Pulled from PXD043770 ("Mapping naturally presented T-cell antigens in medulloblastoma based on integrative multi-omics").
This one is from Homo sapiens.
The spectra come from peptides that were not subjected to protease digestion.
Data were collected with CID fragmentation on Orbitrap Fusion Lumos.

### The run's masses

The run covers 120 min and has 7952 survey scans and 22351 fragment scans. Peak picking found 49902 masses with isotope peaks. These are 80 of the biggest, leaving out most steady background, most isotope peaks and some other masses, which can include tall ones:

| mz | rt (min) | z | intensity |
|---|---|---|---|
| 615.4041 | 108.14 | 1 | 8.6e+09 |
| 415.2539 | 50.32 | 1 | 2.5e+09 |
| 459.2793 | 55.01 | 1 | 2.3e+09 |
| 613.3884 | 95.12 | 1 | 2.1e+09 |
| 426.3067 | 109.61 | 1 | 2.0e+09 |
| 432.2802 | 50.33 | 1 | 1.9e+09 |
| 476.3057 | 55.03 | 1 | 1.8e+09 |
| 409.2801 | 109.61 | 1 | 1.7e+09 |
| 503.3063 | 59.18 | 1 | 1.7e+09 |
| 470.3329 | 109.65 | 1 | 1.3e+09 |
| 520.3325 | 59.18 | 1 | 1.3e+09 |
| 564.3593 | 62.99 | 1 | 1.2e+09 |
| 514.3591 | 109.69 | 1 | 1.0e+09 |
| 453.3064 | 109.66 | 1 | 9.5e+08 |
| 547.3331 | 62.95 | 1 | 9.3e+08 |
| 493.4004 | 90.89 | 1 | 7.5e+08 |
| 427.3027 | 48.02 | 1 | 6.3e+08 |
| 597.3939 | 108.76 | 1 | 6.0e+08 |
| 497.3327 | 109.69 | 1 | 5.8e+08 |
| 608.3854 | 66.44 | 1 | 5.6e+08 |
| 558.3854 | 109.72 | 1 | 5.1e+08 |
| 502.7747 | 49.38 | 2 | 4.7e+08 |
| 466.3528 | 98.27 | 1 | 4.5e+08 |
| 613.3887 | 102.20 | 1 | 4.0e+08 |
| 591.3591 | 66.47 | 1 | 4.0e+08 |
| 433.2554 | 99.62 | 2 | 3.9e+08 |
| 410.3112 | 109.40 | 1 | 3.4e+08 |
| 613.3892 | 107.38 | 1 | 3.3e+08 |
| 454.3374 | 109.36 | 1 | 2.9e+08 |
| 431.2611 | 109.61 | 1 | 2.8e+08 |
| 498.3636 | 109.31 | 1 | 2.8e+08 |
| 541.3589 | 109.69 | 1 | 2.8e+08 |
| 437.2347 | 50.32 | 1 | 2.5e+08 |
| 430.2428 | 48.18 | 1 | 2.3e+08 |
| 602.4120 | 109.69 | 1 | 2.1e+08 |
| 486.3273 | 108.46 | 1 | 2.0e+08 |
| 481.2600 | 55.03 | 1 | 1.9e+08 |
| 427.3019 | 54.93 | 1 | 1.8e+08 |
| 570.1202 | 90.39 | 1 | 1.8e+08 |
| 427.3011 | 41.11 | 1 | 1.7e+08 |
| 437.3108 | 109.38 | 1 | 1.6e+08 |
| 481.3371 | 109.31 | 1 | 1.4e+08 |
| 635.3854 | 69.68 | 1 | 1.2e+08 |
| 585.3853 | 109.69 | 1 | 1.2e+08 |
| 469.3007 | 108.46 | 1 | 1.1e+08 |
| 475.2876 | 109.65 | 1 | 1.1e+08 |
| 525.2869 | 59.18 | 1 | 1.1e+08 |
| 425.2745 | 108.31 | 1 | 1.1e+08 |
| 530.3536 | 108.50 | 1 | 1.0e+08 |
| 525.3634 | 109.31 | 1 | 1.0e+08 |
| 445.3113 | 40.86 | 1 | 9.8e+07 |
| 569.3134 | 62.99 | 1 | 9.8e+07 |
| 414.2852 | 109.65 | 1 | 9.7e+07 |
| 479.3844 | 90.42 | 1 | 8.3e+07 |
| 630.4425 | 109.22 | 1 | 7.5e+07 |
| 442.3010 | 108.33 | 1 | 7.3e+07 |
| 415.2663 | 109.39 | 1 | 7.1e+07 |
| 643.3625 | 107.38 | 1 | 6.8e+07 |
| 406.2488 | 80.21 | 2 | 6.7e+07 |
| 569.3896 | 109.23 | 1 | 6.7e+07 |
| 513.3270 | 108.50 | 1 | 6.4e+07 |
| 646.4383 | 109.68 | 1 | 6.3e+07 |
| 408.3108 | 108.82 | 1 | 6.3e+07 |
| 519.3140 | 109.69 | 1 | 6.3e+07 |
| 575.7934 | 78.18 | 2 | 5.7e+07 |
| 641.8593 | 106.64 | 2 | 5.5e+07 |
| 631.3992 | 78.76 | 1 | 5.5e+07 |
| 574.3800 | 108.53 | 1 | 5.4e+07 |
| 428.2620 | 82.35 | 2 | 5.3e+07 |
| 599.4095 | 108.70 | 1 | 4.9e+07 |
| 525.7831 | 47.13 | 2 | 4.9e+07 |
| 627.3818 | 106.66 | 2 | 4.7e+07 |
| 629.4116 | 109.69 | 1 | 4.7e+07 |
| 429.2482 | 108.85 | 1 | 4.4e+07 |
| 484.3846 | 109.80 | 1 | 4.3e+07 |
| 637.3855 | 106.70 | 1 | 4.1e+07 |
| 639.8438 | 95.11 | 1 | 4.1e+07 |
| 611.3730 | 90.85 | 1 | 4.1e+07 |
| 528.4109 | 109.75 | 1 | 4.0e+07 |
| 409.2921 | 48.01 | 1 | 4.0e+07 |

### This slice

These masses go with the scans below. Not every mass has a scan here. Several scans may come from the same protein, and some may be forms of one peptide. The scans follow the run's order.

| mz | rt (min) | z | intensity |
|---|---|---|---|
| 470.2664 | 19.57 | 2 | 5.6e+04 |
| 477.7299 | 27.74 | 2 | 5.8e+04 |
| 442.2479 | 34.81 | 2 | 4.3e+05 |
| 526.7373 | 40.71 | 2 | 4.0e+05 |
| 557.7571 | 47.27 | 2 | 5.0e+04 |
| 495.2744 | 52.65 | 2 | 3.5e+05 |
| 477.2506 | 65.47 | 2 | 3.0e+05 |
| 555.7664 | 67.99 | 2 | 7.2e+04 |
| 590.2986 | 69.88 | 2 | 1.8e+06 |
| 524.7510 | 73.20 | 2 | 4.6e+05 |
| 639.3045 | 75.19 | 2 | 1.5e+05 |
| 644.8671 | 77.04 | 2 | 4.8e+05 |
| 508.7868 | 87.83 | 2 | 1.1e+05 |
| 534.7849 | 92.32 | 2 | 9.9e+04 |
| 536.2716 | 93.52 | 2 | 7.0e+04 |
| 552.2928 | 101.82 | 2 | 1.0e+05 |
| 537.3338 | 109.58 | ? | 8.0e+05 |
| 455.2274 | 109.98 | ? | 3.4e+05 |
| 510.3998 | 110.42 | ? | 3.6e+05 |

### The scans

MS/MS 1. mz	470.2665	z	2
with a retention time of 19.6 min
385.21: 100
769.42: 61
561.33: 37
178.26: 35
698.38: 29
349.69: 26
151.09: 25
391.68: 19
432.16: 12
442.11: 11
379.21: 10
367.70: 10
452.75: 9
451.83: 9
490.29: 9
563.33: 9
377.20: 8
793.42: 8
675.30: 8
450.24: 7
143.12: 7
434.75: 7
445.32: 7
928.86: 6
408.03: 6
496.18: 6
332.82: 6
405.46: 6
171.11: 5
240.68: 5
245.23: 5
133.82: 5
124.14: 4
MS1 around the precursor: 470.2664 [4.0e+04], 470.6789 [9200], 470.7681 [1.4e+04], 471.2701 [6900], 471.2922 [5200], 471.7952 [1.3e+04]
What each peak is: 377.20 y3, 490.29 y4, 561.33 y5, 698.38 y6, 349.69 y6^2+, 769.42 y7, 385.21 y7^2+, 434.75 y8^2+, 171.11 b2, 379.21 b4, 450.24 b5, 563.33 b6, 793.42 b8, 143.12 a2
Call: AVAHALTEK
Posterior probability: 0.99
Also possible: -
Protein: T-complex protein 1 subunit gamma (CCT3, P49368)

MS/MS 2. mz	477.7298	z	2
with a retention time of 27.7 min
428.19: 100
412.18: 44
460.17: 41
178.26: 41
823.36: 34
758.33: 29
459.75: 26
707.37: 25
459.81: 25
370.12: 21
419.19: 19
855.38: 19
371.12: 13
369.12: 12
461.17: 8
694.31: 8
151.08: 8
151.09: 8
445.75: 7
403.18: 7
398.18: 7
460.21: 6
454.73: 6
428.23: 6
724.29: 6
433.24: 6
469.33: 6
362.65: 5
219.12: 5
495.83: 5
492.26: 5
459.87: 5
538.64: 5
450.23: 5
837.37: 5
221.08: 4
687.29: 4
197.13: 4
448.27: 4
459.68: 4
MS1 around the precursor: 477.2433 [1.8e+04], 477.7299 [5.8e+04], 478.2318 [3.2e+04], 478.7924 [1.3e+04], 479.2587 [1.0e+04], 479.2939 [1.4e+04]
What each peak is: 687.29 y6, 758.33 y7, 855.38 y8, 428.19 y8^2+, 197.13 b2, 492.26 b5, 694.31 b7, 823.36 b8, 412.18 b8^2+, 837.37 y8-H2O, 419.19 y8-H2O^2+, 403.18 b8-H2O^2+
Call: VPASHDSEL
Posterior probability: 0.99
Also possible: -
Protein: UBX domain-containing protein 11 (UBXN11, Q5T124)

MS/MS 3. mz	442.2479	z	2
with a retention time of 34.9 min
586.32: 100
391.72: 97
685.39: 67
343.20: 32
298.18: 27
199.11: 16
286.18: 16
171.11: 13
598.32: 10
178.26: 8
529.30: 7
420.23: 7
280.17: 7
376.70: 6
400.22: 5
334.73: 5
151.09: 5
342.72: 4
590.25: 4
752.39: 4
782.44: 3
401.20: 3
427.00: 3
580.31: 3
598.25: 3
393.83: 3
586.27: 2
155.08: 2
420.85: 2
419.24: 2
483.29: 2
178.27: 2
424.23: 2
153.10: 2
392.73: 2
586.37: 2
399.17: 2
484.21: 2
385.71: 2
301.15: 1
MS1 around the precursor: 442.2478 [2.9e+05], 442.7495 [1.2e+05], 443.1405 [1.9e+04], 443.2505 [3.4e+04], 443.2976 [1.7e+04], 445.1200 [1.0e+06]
What each peak is: 286.18 y3, 401.20 y4, 529.30 y5, 586.32 y6, 685.39 y7, 343.20 y7^2+, 782.44 y8, 391.72 y8^2+, 199.11 b2, 298.18 b3, 483.29 b5, 598.32 b6, 752.39 b8, 376.70 b8^2+, 280.17 b3-H2O, 580.31 b6-H2O, 171.11 a2, 155.08 internal-PG, 301.15 internal-GKD, 400.22 internal-VGKD
Call: TPVGKDPGL
Posterior probability: 0.99
Also possible: -
Protein: MAP kinase-activating death domain protein (MADD, Q8WXG6)

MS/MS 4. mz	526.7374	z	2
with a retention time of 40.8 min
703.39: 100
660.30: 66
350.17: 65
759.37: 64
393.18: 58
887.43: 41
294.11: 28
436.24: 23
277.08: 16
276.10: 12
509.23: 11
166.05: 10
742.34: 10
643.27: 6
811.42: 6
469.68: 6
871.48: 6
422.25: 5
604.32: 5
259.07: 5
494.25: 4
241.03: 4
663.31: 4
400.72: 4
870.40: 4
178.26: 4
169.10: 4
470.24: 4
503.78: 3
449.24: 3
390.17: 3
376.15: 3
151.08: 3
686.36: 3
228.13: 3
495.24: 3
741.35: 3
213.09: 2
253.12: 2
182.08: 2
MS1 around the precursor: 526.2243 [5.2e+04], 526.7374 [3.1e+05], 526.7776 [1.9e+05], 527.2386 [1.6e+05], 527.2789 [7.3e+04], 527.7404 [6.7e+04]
What each peak is: 166.05 y1, 294.11 y2, 393.18 y3, 663.31 y6, 390.17 b3, 660.30 b6, 759.37 b7, 887.43 b8, 276.10 y2-H2O, 277.08 y2-NH3, 376.15 y3-NH3, 643.27 b6-NH3, 741.35 b7-H2O, 742.34 b7-NH3, 870.40 b8-NH3, 228.13 internal-VQ
Call: YPENGVVQM[Oxidation]
Posterior probability: 0.99
Also possible: -
Protein: E3 ubiquitin-protein ligase UHRF1 (UHRF1, Q96T88)
Probably co-isolated: LPQHQVPAY (2+), giving 182.08 y1, 253.12 y2, 350.17 y3, 449.24 y4, 604.32 b5, 703.39 b6, 871.48 b8

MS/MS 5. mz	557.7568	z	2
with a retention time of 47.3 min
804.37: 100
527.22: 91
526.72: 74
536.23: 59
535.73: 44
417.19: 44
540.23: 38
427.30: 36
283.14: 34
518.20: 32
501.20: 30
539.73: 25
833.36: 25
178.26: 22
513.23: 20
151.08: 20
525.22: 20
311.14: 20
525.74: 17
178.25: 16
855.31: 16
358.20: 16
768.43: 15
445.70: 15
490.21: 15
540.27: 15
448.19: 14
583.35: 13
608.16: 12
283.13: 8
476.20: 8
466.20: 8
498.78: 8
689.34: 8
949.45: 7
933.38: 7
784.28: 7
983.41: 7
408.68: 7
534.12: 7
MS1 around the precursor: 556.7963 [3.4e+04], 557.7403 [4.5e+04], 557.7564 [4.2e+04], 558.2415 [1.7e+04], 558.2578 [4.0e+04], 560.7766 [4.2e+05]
What each peak is: 689.34 y6, 804.37 y7, 311.14 b2, 784.28 b6, 855.31 b7, 983.41 b8, 283.14 a2
Call: FYDENDAKL
Posterior probability: 0.99
Also possible: -
Protein: Calcium/calmodulin-dependent protein kinase type 1 (CAMK1, Q14012)

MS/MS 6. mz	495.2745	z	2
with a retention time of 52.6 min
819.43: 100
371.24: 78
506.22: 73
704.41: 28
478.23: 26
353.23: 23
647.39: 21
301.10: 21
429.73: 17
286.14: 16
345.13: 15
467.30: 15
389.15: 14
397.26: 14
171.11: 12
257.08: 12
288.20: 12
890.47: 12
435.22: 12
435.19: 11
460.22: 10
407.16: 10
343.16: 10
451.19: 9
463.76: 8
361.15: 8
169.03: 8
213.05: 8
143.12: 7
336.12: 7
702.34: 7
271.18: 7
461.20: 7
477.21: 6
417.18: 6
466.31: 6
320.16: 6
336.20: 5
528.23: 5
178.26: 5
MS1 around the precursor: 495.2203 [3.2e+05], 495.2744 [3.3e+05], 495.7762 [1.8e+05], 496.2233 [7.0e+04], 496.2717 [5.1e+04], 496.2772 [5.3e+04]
What each peak is: 288.20 y2, 647.39 y5, 704.41 y6, 819.43 y7, 890.47 y8, 171.11 b2, 286.14 b3, 343.16 b4, 506.22 b5, 702.34 b7, 429.73 b8^2+, 271.18 y2-NH3, 466.31 y4-H2O, 467.30 y4-NH3, 143.12 a2, 478.23 a5, 336.12 internal-DGY, 353.23 internal-PVR
Call: VADGYPVRL
Posterior probability: 0.99
Also possible: -
Protein: Palladin (PALLD, Q8WX93)

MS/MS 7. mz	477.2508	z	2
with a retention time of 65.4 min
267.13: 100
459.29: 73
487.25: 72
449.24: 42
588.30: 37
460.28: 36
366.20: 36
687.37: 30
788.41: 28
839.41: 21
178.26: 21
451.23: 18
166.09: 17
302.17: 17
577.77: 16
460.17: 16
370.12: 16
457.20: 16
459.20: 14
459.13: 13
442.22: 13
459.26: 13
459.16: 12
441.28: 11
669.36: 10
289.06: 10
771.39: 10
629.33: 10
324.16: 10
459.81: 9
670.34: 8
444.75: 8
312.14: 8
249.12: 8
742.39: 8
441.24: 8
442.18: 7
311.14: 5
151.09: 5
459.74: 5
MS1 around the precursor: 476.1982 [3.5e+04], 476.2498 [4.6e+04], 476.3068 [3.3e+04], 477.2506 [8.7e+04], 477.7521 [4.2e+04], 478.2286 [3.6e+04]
What each peak is: 166.09 y1, 267.13 y2, 366.20 y3, 487.25 b5, 588.30 b6, 687.37 b7, 788.41 b8, 249.12 y2-H2O, 449.24 y4-H2O, 669.36 b7-H2O, 670.34 b7-NH3, 771.39 b8-NH3, 459.26 a5, 302.17 internal-SIT
Call: TANSITVTF
Posterior probability: 0.99
Also possible: -
Protein: Chromobox protein homolog 7 (CBX7, O95931)

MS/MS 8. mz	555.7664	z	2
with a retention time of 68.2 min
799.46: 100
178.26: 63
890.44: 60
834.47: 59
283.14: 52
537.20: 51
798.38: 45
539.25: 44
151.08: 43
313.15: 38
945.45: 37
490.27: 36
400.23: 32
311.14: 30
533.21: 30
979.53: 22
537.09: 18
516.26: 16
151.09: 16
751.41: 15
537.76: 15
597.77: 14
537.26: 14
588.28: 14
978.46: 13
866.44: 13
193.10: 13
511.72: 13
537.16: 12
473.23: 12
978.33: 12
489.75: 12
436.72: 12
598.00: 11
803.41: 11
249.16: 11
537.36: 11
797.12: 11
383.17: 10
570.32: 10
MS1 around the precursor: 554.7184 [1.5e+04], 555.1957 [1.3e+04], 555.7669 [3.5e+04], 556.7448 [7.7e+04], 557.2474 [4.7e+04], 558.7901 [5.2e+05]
What each peak is: 313.15 y2, 588.28 y4, 803.41 y6, 890.44 y7, 798.38 b7, 945.45 b8, 473.23 b8^2+, 436.72 y7-H2O^2+, 193.10 a2
Call: GYSSKFQFF
Posterior probability: 0.99
Also possible: -
Protein: FERM domain-containing protein 5 (FRMD5, Q7Z6J6)

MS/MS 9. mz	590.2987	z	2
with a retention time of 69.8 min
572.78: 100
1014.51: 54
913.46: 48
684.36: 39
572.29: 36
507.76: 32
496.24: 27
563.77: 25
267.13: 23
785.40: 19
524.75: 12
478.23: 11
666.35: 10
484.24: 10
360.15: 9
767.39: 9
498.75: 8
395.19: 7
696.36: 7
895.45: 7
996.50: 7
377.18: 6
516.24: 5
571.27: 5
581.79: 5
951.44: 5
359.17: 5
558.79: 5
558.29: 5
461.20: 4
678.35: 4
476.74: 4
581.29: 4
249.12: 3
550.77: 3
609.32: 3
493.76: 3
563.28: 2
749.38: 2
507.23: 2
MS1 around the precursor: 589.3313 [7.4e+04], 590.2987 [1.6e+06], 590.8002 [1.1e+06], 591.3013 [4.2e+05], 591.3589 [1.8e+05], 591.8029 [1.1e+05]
What each peak is: 267.13 y2, 395.19 y3, 496.24 y4, 609.32 y5, 696.36 y6, 484.24 b5, 571.27 b6, 684.36 b7, 785.40 b8, 913.46 b9, 1014.51 b10, 249.12 y2-H2O, 377.18 y3-H2O, 478.23 y4-H2O, 678.35 y6-H2O, 951.44 y9-H2O, 666.35 b7-H2O, 767.39 b8-H2O, 895.45 b9-H2O, 996.50 b10-H2O, 581.29 precursor-H2O^2+
Call: LPDGTSLTQTF
Posterior probability: 0.98
Also possible: -
Protein: UBX domain-containing protein 1 (UBXN1, Q04323)

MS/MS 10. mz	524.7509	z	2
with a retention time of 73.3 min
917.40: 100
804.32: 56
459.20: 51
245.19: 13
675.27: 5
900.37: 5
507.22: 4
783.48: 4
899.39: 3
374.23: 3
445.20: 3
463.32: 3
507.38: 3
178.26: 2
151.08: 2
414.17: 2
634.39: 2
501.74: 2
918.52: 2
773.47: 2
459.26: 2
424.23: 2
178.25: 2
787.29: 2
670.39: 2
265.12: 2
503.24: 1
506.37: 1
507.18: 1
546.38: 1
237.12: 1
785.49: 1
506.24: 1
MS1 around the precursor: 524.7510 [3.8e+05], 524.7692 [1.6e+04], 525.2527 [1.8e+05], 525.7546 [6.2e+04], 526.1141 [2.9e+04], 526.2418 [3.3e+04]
What each peak is: 245.19 y2, 374.23 y3, 675.27 b6, 804.32 b7, 917.40 b8, 787.29 b7-NH3, 899.39 b8-H2O, 900.37 b8-NH3
Call: NPDNSFEIL
Posterior probability: 0.90
Also possible: -
Protein: Calnexin (CANX, P27824)

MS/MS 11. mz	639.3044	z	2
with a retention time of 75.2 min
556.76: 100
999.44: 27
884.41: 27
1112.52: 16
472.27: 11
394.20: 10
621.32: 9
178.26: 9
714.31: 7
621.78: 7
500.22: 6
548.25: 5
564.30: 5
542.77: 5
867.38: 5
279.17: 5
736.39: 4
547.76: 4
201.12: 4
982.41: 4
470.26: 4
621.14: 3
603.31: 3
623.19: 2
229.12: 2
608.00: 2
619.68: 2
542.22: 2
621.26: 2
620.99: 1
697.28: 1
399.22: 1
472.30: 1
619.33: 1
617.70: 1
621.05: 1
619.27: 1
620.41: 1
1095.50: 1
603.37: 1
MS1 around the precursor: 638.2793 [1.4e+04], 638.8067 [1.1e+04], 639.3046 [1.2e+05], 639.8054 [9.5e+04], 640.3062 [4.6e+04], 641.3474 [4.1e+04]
What each peak is: 279.17 y2, 394.20 y3, 564.30 y5, 736.39 y7, 542.22 b5, 714.31 b7, 884.41 b9, 999.44 b10, 1112.52 b11, 697.28 b7-NH3, 867.38 b9-NH3, 982.41 b10-NH3, 1095.50 b11-NH3, 399.22 internal-GLDI
Call: NPESNTAGLDIF
Posterior probability: 0.90
Also possible: -
Protein: Chloride intracellular channel protein 1 (CLIC1, O00299)

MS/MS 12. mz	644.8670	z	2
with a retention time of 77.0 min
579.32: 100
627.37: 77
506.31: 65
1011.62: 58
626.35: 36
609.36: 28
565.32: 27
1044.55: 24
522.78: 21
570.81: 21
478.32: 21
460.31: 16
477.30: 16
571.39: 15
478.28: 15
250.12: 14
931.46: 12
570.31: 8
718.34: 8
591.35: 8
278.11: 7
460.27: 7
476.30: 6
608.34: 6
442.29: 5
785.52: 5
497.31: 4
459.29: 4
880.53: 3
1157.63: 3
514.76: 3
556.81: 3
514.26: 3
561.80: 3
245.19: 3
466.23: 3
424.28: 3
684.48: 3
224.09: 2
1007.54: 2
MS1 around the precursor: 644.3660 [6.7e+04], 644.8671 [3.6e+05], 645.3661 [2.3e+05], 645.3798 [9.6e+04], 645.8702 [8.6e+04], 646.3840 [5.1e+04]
What each peak is: 245.19 y2, 571.39 y5, 684.48 y6, 785.52 y7, 1011.62 y9, 506.31 y9^2+, 278.11 b2, 718.34 b6, 931.46 b8, 466.23 b8^2+, 1044.55 b9, 522.78 b9^2+, 1157.63 b10, 579.32 b10^2+, 497.31 y9-H2O^2+, 514.26 b9-NH3^2+, 570.31 b10-H2O^2+, 570.81 b10-NH3^2+, 250.12 a2, 514.76 b9-NH3^2+ iso1
Call: NYPETLGRLLI
Posterior probability: 0.99
Also possible: -
Protein: SEC14-like protein 1 (SEC14L1, Q92503) (or a close relative)

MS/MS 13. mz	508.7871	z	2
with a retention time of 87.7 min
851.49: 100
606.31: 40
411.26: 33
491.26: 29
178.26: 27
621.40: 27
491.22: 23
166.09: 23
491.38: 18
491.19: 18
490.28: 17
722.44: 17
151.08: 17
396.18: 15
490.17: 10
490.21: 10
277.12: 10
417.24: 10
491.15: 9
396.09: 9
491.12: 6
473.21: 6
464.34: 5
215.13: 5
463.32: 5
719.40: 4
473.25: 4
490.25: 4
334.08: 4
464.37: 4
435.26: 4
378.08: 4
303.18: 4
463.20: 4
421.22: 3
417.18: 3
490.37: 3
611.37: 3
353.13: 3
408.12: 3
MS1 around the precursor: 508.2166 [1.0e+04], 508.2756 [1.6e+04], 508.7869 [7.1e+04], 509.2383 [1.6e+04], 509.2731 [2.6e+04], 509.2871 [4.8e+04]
What each peak is: 166.09 y1, 396.18 y3, 606.31 y5, 719.40 y6, 411.26 b4, 621.40 b6, 722.44 b7, 851.49 b8, 277.12 y2-H2O
Call: SPILPITEF
Posterior probability: 0.99
Also possible: -
Protein: Lamina-associated polypeptide 2, isoforms beta/gamma (TMPO, P42167)

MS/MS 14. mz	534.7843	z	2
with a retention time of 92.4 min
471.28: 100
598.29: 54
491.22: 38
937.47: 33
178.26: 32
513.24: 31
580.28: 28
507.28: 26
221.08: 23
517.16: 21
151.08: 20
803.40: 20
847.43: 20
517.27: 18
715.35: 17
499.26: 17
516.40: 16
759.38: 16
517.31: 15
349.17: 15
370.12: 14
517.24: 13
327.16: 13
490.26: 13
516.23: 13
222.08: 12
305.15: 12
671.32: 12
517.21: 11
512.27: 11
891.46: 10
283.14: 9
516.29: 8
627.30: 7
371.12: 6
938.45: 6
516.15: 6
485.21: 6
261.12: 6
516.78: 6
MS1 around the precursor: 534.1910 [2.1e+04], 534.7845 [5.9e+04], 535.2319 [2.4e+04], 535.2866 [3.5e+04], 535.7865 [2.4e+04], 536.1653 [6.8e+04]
What each peak is: 471.28 y4, 598.29 b5, 937.47 b8, 580.28 b5-H2O
Call: TYVSFPLEL
Posterior probability: 0.90
Also possible: -
Protein: Ubiquitin carboxyl-terminal hydrolase 22 (USP22, Q9UPT9)

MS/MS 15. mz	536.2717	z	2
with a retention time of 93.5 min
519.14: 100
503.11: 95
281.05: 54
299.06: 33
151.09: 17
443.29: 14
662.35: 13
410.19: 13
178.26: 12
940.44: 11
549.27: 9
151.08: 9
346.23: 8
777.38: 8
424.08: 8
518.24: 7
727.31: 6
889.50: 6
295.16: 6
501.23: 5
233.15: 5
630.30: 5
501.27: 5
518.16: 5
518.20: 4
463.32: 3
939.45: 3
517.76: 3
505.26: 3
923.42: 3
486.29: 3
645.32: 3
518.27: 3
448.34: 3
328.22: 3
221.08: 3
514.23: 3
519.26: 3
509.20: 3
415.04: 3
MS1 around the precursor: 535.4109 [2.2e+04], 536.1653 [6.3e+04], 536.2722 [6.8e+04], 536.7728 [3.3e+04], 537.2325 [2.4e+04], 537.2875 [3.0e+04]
What each peak is: 295.16 y2, 410.19 y3, 549.27 b5, 662.35 b6, 777.38 b7, 940.44 b8, 505.26 y4-H2O, 645.32 b6-NH3, 923.42 b8-NH3
Call: TYGNLLDYL
Posterior probability: 0.90
Also possible: -
Protein: Tyrosine-protein kinase ABL1 (ABL1, P00519)

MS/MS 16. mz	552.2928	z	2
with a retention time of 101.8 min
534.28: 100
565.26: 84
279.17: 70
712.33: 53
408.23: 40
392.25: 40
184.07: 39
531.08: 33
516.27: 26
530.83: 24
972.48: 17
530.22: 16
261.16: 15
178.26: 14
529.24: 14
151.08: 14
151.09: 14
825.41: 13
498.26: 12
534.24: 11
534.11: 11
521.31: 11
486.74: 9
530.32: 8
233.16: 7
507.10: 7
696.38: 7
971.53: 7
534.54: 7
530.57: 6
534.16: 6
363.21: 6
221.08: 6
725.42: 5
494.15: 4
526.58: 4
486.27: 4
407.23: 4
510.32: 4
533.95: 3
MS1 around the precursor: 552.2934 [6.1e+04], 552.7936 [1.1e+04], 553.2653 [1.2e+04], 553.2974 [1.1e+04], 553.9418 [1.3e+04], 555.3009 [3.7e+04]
What each peak is: 279.17 y2, 392.25 y3, 725.42 y6, 565.26 b5, 712.33 b6, 825.41 b7, 972.48 b8, 261.16 y2-H2O, 521.31 y4-H2O, 408.23 internal-FLF
Call: SYQSVFLFL
Posterior probability: 0.90
Also possible: SGVASYFIFL, probability 0.05
More than one peptide fits the precursor and some of the fragments.
Protein: Integral membrane protein GPR137B (GPR137B, O60478)

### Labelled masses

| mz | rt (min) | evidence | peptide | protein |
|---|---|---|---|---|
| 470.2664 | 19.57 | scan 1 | AVAHALTEK | CCT3 |
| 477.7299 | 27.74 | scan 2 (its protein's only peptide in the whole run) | VPASHDSEL | UBXN11 (rests on one peptide) |
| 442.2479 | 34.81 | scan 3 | TPVGKDPGL | MADD |
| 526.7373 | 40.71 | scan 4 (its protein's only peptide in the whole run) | YPENGVVQM[Oxidation] | UHRF1 (rests on one peptide) |
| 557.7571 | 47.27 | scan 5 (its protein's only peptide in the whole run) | FYDENDAKL | CAMK1 (rests on one peptide) |
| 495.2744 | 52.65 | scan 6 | VADGYPVRL | PALLD |
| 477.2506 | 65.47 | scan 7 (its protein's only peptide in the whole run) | TANSITVTF | CBX7 (rests on one peptide) |
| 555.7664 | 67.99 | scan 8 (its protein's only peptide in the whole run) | GYSSKFQFF | FRMD5 (rests on one peptide) |
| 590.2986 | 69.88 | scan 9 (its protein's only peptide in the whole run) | LPDGTSLTQTF | UBXN1 (rests on one peptide) |
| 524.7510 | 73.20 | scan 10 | NPDNSFEIL | CANX |
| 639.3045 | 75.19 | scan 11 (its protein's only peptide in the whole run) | NPESNTAGLDIF | CLIC1 (rests on one peptide) |
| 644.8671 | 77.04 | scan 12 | NYPETLGRLLI | SEC14L1 (or a close relative) |
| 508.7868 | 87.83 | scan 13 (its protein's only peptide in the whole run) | SPILPITEF | TMPO (rests on one peptide) |
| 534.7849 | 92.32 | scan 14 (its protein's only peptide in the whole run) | TYVSFPLEL | USP22 (rests on one peptide) |
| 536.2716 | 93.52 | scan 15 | TYGNLLDYL | ABL1 |
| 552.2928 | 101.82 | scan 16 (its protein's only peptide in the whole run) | SYQSVFLFL | GPR137B (rests on one peptide) |
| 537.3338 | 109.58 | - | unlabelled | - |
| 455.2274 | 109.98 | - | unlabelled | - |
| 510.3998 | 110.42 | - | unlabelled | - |